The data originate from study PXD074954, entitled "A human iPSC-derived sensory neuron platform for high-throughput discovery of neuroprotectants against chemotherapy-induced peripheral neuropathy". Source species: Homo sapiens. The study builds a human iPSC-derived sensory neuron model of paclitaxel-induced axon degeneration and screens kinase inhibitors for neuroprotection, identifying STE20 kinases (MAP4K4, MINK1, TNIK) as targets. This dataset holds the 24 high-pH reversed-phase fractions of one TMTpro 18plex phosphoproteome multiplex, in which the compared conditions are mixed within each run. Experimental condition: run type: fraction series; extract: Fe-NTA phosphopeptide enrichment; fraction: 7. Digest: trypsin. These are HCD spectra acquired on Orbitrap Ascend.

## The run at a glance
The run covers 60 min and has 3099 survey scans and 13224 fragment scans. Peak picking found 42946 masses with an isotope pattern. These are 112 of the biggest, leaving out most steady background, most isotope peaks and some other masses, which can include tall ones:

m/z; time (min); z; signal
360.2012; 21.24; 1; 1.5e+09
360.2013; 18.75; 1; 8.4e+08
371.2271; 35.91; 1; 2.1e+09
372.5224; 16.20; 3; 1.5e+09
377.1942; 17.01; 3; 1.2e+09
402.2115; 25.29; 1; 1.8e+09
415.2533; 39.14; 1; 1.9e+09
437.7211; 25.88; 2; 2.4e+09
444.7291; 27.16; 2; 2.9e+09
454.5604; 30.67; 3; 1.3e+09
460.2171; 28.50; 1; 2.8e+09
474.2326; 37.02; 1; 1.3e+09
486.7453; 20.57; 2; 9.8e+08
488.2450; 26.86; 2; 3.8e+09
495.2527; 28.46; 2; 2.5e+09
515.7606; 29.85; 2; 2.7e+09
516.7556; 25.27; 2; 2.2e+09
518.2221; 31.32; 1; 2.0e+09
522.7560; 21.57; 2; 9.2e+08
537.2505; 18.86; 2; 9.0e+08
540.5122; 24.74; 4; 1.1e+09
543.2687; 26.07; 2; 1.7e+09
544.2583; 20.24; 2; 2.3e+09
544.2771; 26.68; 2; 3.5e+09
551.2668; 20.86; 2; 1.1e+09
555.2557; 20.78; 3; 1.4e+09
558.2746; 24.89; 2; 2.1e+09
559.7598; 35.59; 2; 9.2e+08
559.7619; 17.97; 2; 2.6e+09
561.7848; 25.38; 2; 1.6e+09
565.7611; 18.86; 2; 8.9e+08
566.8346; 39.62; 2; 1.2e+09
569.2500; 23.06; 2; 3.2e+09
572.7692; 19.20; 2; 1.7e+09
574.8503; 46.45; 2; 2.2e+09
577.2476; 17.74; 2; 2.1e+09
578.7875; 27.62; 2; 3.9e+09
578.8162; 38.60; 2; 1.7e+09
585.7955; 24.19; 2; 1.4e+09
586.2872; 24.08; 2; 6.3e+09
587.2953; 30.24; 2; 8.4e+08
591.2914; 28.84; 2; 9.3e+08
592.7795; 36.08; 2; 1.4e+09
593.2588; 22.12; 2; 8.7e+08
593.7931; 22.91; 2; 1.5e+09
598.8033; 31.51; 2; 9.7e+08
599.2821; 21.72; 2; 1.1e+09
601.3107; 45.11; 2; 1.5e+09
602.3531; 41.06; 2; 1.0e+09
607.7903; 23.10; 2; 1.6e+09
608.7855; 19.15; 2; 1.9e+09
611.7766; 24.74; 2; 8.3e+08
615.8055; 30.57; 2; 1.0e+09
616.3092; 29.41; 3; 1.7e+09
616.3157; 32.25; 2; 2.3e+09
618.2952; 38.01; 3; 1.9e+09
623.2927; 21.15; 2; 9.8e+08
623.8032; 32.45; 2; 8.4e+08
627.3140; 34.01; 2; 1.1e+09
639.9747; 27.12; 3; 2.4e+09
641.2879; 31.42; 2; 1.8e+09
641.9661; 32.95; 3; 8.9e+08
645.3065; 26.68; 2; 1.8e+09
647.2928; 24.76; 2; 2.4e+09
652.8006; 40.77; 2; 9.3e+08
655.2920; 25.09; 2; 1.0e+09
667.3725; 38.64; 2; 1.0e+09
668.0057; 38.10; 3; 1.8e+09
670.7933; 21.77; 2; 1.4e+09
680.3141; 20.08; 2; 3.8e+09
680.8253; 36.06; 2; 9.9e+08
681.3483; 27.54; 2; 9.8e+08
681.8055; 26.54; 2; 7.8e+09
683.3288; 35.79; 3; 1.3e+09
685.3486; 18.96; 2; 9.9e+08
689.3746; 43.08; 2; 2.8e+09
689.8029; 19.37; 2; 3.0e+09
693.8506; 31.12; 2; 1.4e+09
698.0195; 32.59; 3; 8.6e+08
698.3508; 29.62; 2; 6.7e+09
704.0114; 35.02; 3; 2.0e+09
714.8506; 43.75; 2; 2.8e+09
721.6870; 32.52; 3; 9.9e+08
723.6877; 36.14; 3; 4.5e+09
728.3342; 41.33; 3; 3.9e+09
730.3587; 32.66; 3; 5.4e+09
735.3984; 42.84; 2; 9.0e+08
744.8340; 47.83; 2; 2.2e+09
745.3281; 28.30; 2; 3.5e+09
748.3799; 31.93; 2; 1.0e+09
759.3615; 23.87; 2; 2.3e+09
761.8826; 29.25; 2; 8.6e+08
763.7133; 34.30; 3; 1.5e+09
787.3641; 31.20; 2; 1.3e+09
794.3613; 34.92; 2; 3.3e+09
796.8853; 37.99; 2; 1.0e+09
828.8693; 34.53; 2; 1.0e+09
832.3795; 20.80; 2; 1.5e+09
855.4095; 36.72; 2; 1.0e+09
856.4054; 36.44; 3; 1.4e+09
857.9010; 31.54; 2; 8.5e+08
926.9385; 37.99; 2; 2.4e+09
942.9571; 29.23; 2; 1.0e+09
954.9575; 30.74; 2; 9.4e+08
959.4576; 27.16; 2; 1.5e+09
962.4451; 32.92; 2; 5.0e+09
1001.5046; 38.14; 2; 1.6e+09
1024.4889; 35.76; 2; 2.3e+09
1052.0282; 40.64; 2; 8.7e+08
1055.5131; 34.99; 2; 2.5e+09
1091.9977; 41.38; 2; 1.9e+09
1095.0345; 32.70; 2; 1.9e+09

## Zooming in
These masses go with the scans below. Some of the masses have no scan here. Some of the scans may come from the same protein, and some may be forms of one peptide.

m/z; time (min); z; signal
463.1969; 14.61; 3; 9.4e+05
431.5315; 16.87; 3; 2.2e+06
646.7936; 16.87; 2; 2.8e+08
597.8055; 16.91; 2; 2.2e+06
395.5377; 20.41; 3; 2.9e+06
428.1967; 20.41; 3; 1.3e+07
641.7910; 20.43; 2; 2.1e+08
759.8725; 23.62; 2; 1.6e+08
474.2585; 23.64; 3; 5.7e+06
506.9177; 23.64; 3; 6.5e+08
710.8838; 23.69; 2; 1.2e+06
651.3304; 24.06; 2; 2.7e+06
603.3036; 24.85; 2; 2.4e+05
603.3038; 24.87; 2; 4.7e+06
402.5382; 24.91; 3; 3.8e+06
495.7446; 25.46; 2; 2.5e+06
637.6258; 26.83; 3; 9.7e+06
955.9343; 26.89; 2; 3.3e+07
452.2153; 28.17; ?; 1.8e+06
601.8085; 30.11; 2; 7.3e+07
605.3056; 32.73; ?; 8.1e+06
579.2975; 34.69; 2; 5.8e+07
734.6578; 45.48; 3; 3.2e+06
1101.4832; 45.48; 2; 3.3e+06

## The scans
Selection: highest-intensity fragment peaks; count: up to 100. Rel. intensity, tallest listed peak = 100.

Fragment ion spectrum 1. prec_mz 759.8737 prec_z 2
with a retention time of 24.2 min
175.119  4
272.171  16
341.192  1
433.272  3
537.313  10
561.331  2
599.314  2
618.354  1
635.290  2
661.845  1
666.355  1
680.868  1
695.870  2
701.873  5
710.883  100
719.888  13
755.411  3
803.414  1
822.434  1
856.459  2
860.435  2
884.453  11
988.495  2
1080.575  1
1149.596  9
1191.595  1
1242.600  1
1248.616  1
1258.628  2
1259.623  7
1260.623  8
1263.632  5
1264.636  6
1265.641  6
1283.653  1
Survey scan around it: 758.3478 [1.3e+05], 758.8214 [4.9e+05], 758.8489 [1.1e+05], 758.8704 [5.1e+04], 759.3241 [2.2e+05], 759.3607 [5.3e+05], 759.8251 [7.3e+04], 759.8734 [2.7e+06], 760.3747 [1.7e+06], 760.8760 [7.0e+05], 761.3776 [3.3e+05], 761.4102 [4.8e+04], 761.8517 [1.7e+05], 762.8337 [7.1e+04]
Assignment: [TMTpro]-QQGHEPVS[Phospho]PR
Confidence in the match: confident
Runners-up: nothing close
From: WW domain-containing adapter protein with coiled-coil (WAC, Q9BTA9)
What each peak is: 175.119: y1; 272.171: y2; 635.290: y5; 433.272: b1; 561.331: b2; 618.354: b3; 755.411: b4; 884.453: b5; 1080.575: b7; 341.192: y3-H3PO4; 537.313: y5-H3PO4; 666.355: y6-H3PO4; 803.414: y7-H3PO4; 860.435: y8-H3PO4; 988.495: y9-H3PO4; 1149.596: b8-H3PO4; 856.459: a5; 710.883: precursor-H3PO4++

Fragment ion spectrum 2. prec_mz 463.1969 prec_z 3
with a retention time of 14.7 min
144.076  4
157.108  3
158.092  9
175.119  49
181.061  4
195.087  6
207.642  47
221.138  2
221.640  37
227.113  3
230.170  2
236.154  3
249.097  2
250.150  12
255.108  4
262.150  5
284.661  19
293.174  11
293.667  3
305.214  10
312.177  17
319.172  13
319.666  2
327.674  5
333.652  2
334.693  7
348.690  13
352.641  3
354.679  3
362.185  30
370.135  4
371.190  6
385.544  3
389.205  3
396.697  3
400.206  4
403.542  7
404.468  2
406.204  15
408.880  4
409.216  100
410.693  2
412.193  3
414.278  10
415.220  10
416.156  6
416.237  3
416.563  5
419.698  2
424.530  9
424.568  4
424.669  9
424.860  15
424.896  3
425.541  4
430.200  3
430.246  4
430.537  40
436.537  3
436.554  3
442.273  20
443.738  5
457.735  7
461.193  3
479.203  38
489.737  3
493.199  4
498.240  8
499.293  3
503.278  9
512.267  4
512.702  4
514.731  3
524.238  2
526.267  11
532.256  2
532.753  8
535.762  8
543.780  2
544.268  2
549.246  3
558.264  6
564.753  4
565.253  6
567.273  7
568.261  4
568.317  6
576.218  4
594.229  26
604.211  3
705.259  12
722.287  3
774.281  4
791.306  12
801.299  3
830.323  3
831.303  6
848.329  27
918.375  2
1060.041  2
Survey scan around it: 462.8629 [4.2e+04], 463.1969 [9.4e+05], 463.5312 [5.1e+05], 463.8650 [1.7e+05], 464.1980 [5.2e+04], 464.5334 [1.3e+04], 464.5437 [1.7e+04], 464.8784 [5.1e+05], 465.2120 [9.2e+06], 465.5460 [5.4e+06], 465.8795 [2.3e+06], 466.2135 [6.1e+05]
Assignment: [TMTpro]-HGS[Phospho]QDC[Carbamidomethyl]GSR
Confidence in the match: confident
Runners-up: nothing close
From: LIM domain-containing protein 1 (LIMD1, Q9UGP4)
What each peak is: 175.119: y1; 262.150: y2; 319.172: y3; 479.203: y4; 594.229: y5; 722.287: y6; 442.273: b1; 221.640: b1++; 499.293: b2; 250.150: b2++; 333.652: b3++; 157.108: y1-H2O; 158.092: y1-NH3; 461.193: y4-H2O; 576.218: y5-H2O; 705.259: y6-NH3; 352.641: y6-H2O++; 791.306: y7-H3PO4; 848.329: y8-H3PO4; 424.669: y8-H3PO4++; 568.317: b3-H3PO4; 284.661: b3-H3PO4++; 348.690: b4-H3PO4++; 406.204: b5-H3PO4++; 514.731: b7-H3PO4++; 414.278: a1; 430.537: precursor-H3PO4+++; 305.214: whole tag

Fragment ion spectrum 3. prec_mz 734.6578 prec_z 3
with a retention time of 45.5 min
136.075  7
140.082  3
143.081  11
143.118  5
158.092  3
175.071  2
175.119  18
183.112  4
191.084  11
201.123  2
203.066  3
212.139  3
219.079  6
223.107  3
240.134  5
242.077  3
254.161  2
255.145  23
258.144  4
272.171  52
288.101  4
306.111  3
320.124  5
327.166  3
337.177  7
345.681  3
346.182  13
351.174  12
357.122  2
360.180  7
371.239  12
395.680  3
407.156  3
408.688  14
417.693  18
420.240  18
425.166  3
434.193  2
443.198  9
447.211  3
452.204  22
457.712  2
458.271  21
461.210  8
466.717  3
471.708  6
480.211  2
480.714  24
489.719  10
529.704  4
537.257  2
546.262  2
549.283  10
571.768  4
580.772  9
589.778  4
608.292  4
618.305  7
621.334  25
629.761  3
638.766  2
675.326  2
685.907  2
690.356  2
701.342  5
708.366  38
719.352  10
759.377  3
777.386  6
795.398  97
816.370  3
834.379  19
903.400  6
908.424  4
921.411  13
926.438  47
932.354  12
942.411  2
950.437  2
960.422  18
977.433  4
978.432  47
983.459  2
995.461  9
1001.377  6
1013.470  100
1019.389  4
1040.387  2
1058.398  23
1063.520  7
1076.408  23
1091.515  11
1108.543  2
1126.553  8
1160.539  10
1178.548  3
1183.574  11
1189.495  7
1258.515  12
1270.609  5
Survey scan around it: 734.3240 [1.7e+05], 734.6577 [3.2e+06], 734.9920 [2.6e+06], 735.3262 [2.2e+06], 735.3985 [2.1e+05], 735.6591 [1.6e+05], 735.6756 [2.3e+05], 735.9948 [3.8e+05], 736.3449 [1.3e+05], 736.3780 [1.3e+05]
Assignment: [TMTpro]-DES[Phospho]TDSGLSMSSYSVPR
Confidence in the match: probable
Runners-up: [TMTpro]-DEST[Phospho]DSGLSMSSYSVPR, unlikely
The doubt is over which residue is modified.
From: Transcriptional coactivator YAP1 (YAP1, P46937)
What each peak is, taking the likeliest candidate: 175.119: y1; 272.171: y2; 371.239: y3; 458.271: y4; 621.334: y5; 708.366: y6; 795.398: y7; 926.438: y8; 1013.470: y9; 1126.553: y10; 1183.574: y11; 1270.609: y12; 420.240: b1; 549.283: b2; 932.354: b5; 1019.389: b6; 1076.408: b7; 1189.495: b8; 158.092: y1-NH3; 254.161: y2-H2O; 255.145: y2-NH3; 690.356: y6-H2O; 345.681: y6-H2O++; 777.386: y7-H2O; 908.424: y8-H2O; 995.461: y9-H2O; 1108.543: y10-H2O; 618.305: b3-H3PO4; 719.352: b4-H3PO4; 834.379: b5-H3PO4; 921.411: b6-H3PO4; 1001.377: b6-H2O; 978.432: b7-H3PO4; 1058.398: b7-H2O; 1091.515: b8-H3PO4; 1178.548: b9-H3PO4; 1258.515: b9-H2O; 175.071: internal SS; 183.112: internal LS-H2O; 191.084: internal SM-CO; 201.123: internal LS; 203.066: internal DS; 219.079: internal SM; 240.134: internal SGL-H2O; 258.144: internal SGL; 288.101: internal SMS-H2O; 306.111: internal SMS; 425.166: internal SSYS; 136.075: immonium Y

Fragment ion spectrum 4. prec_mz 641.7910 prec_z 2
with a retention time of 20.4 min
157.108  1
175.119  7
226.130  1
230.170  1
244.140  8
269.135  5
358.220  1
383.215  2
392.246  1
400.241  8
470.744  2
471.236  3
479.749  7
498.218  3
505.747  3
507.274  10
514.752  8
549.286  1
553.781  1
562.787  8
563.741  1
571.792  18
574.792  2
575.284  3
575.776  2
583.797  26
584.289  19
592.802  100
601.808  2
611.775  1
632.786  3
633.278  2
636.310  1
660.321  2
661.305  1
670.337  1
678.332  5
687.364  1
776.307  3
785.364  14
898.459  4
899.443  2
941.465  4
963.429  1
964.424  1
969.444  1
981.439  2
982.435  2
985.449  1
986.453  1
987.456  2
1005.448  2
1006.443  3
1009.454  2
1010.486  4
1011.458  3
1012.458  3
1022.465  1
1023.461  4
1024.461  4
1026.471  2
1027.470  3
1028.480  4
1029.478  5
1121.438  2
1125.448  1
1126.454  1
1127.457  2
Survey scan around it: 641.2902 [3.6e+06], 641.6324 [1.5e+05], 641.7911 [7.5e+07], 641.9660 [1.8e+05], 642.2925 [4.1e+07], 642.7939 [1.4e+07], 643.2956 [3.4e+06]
Assignment: [TMTpro]-SDYDRS[Phospho]R
Confidence in the match: confident
Runners-up: nothing close
From: Serrate RNA effector molecule homolog (SRRT, Q9BXP5)
What each peak is: 175.119: y1; 498.218: y3; 776.307: y5; 392.246: b1; 507.274: b2; 670.337: b3; 785.364: b4; 941.465: b5; 471.236: b5++; 157.108: y1-H2O; 244.140: y2-H3PO4; 400.241: y3-H3PO4; 678.332: y5-H3PO4; 1010.486: b6-H3PO4; 505.747: b6-H3PO4++; 592.802: precursor-H3PO4++; 632.786: precursor-H2O++; 633.278: precursor-NH3++

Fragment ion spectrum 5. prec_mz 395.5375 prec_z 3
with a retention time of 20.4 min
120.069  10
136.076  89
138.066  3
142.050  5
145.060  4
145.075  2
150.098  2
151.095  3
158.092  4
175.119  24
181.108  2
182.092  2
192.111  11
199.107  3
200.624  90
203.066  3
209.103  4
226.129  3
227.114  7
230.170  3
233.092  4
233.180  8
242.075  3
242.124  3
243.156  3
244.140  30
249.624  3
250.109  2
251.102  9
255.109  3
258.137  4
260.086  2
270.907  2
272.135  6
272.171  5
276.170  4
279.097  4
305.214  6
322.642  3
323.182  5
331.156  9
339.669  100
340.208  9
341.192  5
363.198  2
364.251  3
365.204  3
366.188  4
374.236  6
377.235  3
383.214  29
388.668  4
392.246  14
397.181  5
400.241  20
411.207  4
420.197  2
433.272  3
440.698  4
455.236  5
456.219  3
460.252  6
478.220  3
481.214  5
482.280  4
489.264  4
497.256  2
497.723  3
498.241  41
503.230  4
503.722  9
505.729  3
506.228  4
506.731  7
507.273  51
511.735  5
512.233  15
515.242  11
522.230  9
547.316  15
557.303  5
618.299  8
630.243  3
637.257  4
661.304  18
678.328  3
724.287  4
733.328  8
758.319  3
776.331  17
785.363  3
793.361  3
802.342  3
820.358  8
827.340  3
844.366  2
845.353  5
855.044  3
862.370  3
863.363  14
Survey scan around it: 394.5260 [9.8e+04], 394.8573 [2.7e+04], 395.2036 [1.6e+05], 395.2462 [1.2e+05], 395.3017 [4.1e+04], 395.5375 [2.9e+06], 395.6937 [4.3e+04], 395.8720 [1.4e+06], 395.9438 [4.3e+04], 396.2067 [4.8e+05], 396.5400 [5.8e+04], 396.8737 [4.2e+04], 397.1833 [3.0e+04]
Relative to scan 4, this peptide measures about 97.98 Da lighter. Recurring here: scan 4's b1, b2, b4 and y1. Shifted by that mass: scan 4's y3 to 400.241, y5 to 678.328.
Assignment: [TMTpro]-SDYDRS[Dehydrated]R
Confidence in the match: probable
Runners-up: nothing close
From: Serrate RNA effector molecule homolog (SRRT, Q9BXP5)
What each peak is: 175.119: y1; 244.140: y2; 400.241: y3; 200.624: y3++; 258.137: y4++; 678.328: y5; 339.669: y5++; 793.361: y6; 397.181: y6++; 392.246: b1; 507.273: b2; 785.363: b4; 158.092: y1-NH3; 226.129: y2-H2O; 227.114: y2-NH3; 383.214: y3-NH3; 192.111: y3-NH3++; 497.256: y4-H2O; 498.241: y4-NH3; 249.624: y4-NH3++; 661.304: y5-NH3; 331.156: y5-NH3++; 776.331: y6-NH3; 388.668: y6-NH3++; 489.264: b2-H2O; 364.251: a1; 251.102: internal DY-CO; 272.135: internal DR; 279.097: internal DY; 136.076: immonium Y; 305.214: whole tag

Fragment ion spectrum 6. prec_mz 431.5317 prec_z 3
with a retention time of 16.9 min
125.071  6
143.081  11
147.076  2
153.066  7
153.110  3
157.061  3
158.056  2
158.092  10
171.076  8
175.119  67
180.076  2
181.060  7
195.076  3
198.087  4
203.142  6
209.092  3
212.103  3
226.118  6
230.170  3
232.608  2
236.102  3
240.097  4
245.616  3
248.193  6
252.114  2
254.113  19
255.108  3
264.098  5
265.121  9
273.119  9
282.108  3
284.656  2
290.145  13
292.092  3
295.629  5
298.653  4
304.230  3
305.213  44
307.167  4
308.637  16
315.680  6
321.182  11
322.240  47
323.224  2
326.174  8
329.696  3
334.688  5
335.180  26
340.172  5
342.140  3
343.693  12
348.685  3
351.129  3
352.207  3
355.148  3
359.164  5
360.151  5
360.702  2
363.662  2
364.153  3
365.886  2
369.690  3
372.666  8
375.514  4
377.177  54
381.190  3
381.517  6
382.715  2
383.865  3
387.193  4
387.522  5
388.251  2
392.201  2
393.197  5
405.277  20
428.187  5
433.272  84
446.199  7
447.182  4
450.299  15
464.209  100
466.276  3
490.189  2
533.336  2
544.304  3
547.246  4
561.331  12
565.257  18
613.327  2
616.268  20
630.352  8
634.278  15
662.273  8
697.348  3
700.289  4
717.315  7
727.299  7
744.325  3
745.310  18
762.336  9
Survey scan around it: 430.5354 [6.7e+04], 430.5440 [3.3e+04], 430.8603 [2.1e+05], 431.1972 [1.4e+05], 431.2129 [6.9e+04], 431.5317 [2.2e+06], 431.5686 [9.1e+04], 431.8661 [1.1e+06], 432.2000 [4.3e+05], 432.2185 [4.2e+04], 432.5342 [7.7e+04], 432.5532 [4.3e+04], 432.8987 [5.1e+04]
Assignment: [TMTpro]-QQS[Phospho]TSSDR
Confidence in the match: confident
Runners-up: nothing close
From: Unconventional myosin-Ie (MYO1E, Q12965)
What each peak is: 175.119: y1; 290.145: y2; 377.177: y3; 464.209: y4; 232.608: y4++; 565.257: y5; 433.272: b1; 561.331: b2; 158.092: y1-NH3; 273.119: y2-NH3; 359.164: y3-H2O; 360.151: y3-NH3; 446.199: y4-H2O; 447.182: y4-NH3; 547.246: y5-H2O; 634.278: y6-H3PO4; 762.336: y7-H3PO4; 544.304: b2-NH3; 630.352: b3-H3PO4; 405.277: a1; 533.336: a2; 305.213: whole tag

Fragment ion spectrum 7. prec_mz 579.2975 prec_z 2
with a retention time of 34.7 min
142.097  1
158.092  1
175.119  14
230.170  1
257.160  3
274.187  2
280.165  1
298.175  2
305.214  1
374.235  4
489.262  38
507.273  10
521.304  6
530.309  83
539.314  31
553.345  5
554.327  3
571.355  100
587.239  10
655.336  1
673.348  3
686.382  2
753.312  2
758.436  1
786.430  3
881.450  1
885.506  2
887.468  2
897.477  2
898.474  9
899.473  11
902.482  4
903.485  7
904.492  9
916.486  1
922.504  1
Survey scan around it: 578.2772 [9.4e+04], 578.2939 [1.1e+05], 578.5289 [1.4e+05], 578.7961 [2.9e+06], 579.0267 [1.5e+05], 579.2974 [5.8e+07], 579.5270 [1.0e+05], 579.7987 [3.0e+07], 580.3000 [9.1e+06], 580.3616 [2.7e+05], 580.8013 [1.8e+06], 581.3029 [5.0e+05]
Assignment: [TMTpro]-S[Phospho]DPSIVR
Confidence in the match: confident
Runners-up: nothing close
From: Neuron-specific calcium-binding protein hippocalcin (HPCA, P84074) (or a close relative)
What each peak is: 175.119: y1; 274.187: y2; 571.355: y5; 686.382: y6; 587.239: b2; 158.092: y1-NH3; 257.160: y2-NH3; 553.345: y5-H2O; 554.327: y5-NH3; 489.262: b2-H3PO4; 673.348: b4-H3PO4; 753.312: b4-H2O; 786.430: b5-H3PO4; 885.506: b6-H3PO4; 530.309: precursor-H3PO4++; 280.165: internal PSI-H2O; 298.175: internal PSI; 305.214: whole tag

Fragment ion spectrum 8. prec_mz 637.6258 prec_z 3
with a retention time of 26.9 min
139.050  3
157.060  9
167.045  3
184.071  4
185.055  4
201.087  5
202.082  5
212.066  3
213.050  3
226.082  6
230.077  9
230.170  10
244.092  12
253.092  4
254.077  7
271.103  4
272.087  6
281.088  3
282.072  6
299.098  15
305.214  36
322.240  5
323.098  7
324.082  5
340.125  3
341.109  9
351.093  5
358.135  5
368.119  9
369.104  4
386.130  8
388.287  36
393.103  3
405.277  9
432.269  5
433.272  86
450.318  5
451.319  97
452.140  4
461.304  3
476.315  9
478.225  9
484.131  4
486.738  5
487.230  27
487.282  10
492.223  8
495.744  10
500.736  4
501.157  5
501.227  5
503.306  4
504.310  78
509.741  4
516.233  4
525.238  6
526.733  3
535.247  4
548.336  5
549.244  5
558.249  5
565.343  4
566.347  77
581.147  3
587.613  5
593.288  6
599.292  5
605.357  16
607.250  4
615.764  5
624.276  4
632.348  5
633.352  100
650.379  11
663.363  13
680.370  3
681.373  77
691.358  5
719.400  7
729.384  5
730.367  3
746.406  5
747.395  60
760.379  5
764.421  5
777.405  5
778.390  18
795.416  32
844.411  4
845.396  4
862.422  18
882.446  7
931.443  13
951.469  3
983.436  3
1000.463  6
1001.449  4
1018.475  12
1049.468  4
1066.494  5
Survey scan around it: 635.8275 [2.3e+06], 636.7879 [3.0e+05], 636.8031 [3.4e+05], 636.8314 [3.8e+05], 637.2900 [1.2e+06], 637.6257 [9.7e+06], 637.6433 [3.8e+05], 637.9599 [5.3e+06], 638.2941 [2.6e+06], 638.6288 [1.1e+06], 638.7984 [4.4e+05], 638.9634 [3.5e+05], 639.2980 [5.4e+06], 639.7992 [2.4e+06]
Assignment: [TMTpro]-QAENDS[Phospho]SNDDK[TMTpro]
Confidence in the match: confident
Runners-up: nothing close
From: Serrate RNA effector molecule homolog (SRRT, Q9BXP5)
What each peak is: 451.319: y1; 566.347: y2; 681.373: y3; 795.416: y4; 882.446: y5; 433.272: b1; 504.310: b2; 633.352: b3; 747.395: b4; 862.422: b5; 548.336: y2-H2O; 663.363: y3-H2O; 777.405: y4-H2O; 778.390: y4-NH3; 951.469: y6-H3PO4; 1066.494: y7-H3PO4; 487.282: b2-NH3; 729.384: b4-H2O; 730.367: b4-NH3; 844.411: b5-H2O; 845.396: b5-NH3; 931.443: b6-H3PO4; 1018.475: b7-H3PO4; 405.277: a1; 476.315: a2; 605.357: a3; 719.400: a4; 184.071: internal SN-H2O; 201.087: internal AE; 202.082: internal SN; 226.082: internal EN-H2O; 230.077: internal ND; 244.092: internal EN; 305.214: whole tag

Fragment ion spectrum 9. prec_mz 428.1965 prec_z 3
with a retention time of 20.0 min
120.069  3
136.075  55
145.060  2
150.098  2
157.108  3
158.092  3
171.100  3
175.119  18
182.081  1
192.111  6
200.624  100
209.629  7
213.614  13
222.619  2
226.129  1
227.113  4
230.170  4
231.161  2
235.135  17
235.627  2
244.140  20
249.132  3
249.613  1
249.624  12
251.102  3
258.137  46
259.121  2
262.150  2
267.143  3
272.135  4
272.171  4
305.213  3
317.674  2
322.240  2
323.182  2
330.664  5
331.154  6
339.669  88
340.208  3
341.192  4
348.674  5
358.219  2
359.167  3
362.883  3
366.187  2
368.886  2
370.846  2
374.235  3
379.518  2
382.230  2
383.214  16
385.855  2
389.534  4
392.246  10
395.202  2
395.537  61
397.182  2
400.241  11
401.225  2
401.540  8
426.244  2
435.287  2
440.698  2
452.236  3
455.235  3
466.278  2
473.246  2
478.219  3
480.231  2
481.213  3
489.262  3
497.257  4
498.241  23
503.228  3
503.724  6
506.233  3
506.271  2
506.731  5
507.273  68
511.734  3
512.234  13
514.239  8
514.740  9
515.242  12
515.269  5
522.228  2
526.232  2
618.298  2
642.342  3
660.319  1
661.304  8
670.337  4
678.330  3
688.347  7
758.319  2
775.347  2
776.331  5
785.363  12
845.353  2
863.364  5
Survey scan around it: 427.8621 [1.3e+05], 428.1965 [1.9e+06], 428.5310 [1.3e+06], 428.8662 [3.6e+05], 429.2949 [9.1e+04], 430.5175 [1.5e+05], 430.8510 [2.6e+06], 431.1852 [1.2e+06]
The same neutral mass as scan 4, in a different charge state and at about the same time. Shared peaks include scan 4's b1, b2, b3, b4 and y1.
Assignment: [TMTpro]-SDYDRS[Phospho]R
Confidence in the match: confident
Runners-up: nothing close
From: Serrate RNA effector molecule homolog (SRRT, Q9BXP5)
What each peak is: 175.119: y1; 249.613: y3++; 392.246: b1; 507.273: b2; 670.337: b3; 785.363: b4; 157.108: y1-H2O; 158.092: y1-NH3; 244.140: y2-H3PO4; 400.241: y3-H3PO4; 200.624: y3-H3PO4++; 515.269: y4-H3PO4; 258.137: y4-H3PO4++; 678.330: y5-H3PO4; 339.669: y5-H3PO4++; 397.182: y6-H3PO4++; 489.262: b2-H2O; 642.342: a3; 395.537: precursor-H3PO4+++; 272.135: internal DR; 136.075: immonium Y; 305.213: whole tag

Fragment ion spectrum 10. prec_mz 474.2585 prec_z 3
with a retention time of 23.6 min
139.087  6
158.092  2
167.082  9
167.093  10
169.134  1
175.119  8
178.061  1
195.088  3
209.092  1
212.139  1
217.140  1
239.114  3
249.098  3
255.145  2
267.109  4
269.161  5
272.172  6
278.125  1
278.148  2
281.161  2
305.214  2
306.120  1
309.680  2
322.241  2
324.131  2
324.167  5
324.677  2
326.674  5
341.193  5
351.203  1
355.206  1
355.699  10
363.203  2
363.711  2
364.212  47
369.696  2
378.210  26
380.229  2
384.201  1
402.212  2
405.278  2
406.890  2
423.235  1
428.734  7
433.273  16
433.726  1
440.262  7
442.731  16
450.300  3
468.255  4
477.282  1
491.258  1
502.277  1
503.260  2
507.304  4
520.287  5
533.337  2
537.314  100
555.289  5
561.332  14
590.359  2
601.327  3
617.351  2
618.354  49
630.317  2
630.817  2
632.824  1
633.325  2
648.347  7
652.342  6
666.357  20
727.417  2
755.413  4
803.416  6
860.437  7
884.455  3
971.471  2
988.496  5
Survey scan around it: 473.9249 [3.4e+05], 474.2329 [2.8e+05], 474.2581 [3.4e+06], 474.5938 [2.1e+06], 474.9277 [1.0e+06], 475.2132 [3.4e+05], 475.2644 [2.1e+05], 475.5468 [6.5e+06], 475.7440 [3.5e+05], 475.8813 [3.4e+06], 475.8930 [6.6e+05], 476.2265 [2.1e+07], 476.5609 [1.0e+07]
Against scan 1, this peptide measures about 97.98 Da lighter. Recurring here: that scan's b1, b2, b3, b4, b5, y1 and y2. Moved by the same mass: scan 1's y5 to 537.314.
Assignment: [TMTpro]-QQGHEPVS[Dehydrated]PR
Confidence in the match: probable
Runners-up: nothing close
From: WW domain-containing adapter protein with coiled-coil (WAC, Q9BTA9)
What each peak is: 175.119: y1; 272.172: y2; 341.193: y3; 440.262: y4; 537.314: y5; 269.161: y5++; 666.357: y6; 803.416: y7; 402.212: y7++; 860.437: y8; 988.496: y9; 433.273: b1; 561.332: b2; 618.354: b3; 755.413: b4; 378.210: b4++; 884.455: b5; 442.731: b5++; 491.258: b6++; 158.092: y1-NH3; 255.145: y2-NH3; 324.167: y3-NH3; 423.235: y4-NH3; 520.287: y5-NH3; 648.347: y6-H2O; 324.677: y6-H2O++; 971.471: y9-NH3; 601.327: b3-NH3; 369.696: b4-NH3++; 433.726: b5-H2O++; 405.278: a1; 533.337: a2; 590.359: a3; 727.417: a4; 468.255: precursor-H2O+++; 139.087: internal S[Dehydrated]P-CO; 167.082: internal S[Dehydrated]P; 167.093: internal GH-CO; 195.088: internal GH; 239.114: internal HE-CO; 249.098: internal HE-H2O; 267.109: internal HE; 306.120: internal GHE-H2O; 324.131: internal GHE; 363.203: internal PVS[Dehydrated]P; 305.214: whole tag

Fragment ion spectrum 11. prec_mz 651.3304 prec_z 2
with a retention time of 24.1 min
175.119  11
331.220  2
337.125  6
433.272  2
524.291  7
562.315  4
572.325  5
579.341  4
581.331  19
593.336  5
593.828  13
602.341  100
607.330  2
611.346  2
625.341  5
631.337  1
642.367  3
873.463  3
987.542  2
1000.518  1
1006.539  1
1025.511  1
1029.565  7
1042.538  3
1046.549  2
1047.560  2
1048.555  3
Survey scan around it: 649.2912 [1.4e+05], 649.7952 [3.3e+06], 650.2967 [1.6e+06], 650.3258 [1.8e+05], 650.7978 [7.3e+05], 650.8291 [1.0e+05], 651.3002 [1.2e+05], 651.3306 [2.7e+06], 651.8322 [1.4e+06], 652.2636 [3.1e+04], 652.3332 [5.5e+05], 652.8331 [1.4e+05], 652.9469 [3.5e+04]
Assignment: [TMTpro]-QES[Phospho]LERR
Confidence in the match: confident
Runners-up: nothing close
From: Ena/VASP-like protein (EVL, Q9UI08)
What each peak is: 175.119: y1; 331.220: y2; 433.272: b1; 562.315: b2; 642.367: y5-H3PO4; 631.337: b3-H3PO4; 873.463: b5-H3PO4; 1029.565: b6-H3PO4; 602.341: precursor-H3PO4++

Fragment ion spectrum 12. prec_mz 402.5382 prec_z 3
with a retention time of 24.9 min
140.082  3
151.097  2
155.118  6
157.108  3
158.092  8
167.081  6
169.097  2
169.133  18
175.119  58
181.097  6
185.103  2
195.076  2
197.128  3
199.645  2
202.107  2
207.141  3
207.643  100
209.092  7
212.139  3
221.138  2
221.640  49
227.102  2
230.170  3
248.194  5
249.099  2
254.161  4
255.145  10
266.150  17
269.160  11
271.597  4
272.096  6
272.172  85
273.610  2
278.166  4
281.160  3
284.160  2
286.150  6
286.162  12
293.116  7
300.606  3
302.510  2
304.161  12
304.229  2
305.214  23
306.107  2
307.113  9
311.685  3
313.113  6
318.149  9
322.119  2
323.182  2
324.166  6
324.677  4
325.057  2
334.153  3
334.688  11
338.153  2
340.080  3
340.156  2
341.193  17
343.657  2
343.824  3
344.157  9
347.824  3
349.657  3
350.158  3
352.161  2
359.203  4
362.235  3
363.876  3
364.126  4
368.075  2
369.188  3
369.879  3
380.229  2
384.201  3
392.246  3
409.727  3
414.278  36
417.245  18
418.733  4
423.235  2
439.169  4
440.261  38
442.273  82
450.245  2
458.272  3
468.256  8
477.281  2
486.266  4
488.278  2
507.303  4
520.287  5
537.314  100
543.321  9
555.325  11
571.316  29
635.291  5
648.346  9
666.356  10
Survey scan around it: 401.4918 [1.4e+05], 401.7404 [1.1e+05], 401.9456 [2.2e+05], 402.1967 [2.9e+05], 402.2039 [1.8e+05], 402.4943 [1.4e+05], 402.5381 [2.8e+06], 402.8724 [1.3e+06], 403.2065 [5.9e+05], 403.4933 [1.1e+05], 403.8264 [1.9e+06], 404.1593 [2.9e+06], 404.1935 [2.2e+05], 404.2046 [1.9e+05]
Against scan 1, this peptide measures about 313.14 Da lighter. Recurring here: scan 1's y1, y2 and y5. Moved by the same mass: scan 1's b4 to 442.273 (b1 here), b5 to 571.316 (b2 here).
Assignment: [TMTpro]-HEPVS[Phospho]PR
Confidence in the match: confident
Runners-up: nothing close
From: WW domain-containing adapter protein with coiled-coil (WAC, Q9BTA9)
What each peak is: 175.119: y1; 272.172: y2; 439.169: y3; 635.291: y5; 318.149: y5++; 442.273: b1; 221.640: b1++; 571.316: b2; 286.162: b2++; 334.688: b3++; 157.108: y1-H2O; 158.092: y1-NH3; 254.161: y2-H2O; 255.145: y2-NH3; 341.193: y3-H3PO4; 440.261: y4-H3PO4; 537.314: y5-H3PO4; 269.160: y5-H3PO4++; 666.356: y6-H3PO4; 418.733: b5-H3PO4++; 414.278: a1; 543.321: a2; 369.879: precursor-H3PO4+++; 169.133: internal PV-CO; 197.128: internal PV; 209.092: internal EP-H2O; 227.102: internal EP; 364.126: internal PVS[Phospho]; 305.214: whole tag

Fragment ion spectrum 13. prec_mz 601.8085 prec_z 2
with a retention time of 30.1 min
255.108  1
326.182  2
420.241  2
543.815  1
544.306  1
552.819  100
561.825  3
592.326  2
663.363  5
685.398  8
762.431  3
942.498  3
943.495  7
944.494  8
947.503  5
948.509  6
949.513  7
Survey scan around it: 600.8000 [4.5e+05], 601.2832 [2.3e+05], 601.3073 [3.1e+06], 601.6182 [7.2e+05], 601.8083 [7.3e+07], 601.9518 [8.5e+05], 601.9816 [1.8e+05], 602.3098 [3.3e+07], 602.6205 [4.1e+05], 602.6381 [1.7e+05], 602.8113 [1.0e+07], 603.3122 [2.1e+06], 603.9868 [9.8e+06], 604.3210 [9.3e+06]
Assignment: [TMTpro]-DTAAVVS[Phospho]R
Confidence in the match: confident
Runners-up: nothing close
From: Rab11 family-interacting protein 1 (RAB11FIP1, Q6WKZ4)
What each peak is: 420.241: b1; 592.326: b3; 663.363: b4; 762.431: b5; 685.398: y7-H3PO4; 552.819: precursor-H3PO4++

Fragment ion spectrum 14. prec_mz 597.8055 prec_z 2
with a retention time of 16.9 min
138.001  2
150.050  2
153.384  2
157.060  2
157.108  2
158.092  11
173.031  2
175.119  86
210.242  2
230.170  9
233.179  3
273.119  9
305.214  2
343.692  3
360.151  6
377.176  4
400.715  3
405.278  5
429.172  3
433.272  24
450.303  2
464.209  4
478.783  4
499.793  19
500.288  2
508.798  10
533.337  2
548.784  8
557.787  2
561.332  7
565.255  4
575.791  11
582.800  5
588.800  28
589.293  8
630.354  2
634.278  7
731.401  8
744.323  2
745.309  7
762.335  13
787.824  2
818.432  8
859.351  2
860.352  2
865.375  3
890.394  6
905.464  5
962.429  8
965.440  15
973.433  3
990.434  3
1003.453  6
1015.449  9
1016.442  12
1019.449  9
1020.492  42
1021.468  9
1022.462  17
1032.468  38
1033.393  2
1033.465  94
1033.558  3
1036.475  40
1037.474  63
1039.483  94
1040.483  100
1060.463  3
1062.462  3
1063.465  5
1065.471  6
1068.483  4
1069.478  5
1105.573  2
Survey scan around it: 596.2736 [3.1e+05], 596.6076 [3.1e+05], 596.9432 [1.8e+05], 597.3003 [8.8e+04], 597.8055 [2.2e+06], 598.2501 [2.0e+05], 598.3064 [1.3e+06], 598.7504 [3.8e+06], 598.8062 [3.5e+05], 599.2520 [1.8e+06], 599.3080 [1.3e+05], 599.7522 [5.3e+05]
Relative to scan 6, this peptide measures about 97.98 Da lighter. The peaks in common include scan 6's b1, b2, y1, y3, y4 and y5.
Assignment: [TMTpro]-QQS[Dehydrated]TSSDR
Confidence in the match: probable
Runners-up: nothing close
From: Unconventional myosin-Ie (MYO1E, Q12965)
What each peak is: 175.119: y1; 377.176: y3; 464.209: y4; 565.255: y5; 634.278: y6; 762.335: y7; 433.272: b1; 561.332: b2; 630.354: b3; 731.401: b4; 818.432: b5; 905.464: b6; 1020.492: b7; 157.108: y1-H2O; 158.092: y1-NH3; 273.119: y2-NH3; 360.151: y3-NH3; 744.323: y7-H2O; 745.309: y7-NH3; 405.278: a1; 533.337: a2; 588.800: precursor-H2O++; 589.293: precursor-NH3++; 305.214: whole tag

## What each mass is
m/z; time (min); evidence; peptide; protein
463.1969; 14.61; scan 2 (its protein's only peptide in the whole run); [TMTpro]-HGS[Phospho]QDC[Carbamidomethyl]GSR; LIMD1 (rests on one peptide)
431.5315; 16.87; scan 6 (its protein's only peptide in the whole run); [TMTpro]-QQS[Phospho]TSSDR; MYO1E (rests on one peptide)
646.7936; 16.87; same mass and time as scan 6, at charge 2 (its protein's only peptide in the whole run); [TMTpro]-QQS[Phospho]TSSDR; MYO1E (rests on one peptide)
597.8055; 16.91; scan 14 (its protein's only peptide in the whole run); [TMTpro]-QQS[Dehydrated]TSSDR; MYO1E (rests on one peptide)
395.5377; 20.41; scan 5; [TMTpro]-SDYDRS[Dehydrated]R; SRRT
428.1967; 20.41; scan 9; [TMTpro]-SDYDRS[Phospho]R; SRRT
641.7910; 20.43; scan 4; [TMTpro]-SDYDRS[Phospho]R; SRRT
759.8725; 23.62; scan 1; [TMTpro]-QQGHEPVS[Phospho]PR; WAC
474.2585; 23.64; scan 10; [TMTpro]-QQGHEPVS[Dehydrated]PR; WAC
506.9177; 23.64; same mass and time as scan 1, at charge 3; [TMTpro]-QQGHEPVS[Phospho]PR; WAC
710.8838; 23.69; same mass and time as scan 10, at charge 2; [TMTpro]-QQGHEPVS[Dehydrated]PR; WAC
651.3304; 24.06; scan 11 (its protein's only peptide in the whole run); [TMTpro]-QES[Phospho]LERR; EVL (rests on one peptide)
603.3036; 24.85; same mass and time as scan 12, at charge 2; [TMTpro]-HEPVS[Phospho]PR; WAC
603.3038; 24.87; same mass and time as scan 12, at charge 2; [TMTpro]-HEPVS[Phospho]PR; WAC
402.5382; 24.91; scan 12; [TMTpro]-HEPVS[Phospho]PR; WAC
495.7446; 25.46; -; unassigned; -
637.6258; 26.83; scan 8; [TMTpro]-QAENDS[Phospho]SNDDK[TMTpro]; SRRT
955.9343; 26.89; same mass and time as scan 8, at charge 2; [TMTpro]-QAENDS[Phospho]SNDDK[TMTpro]; SRRT
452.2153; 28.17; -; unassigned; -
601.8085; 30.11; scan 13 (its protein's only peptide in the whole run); [TMTpro]-DTAAVVS[Phospho]R; RAB11FIP1 (rests on one peptide)
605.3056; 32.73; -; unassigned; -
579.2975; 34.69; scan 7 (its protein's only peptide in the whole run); [TMTpro]-S[Phospho]DPSIVR; HPCA (or a close relative) (rests on one peptide)
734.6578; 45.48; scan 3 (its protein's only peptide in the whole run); [TMTpro]-DES[Phospho]TDSGLSMSSYSVPR (site uncertain); YAP1 (rests on one peptide)
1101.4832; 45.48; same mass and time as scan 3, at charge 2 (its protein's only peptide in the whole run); [TMTpro]-DES[Phospho]TDSGLSMSSYSVPR (site uncertain); YAP1 (rests on one peptide)

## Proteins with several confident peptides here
- Scans 1, 10 and 12: 2 peptides of WW domain-containing adapter protein with coiled-coil (WAC, Q9BTA9). These scans cover residues 504-513 of its 647 residues.
- Scans 4, 5, 8 and 9: 2 peptides of Serrate RNA effector molecule homolog (SRRT, Q9BXP5). These scans cover residues 21-27 and 314-324 of its 876 residues.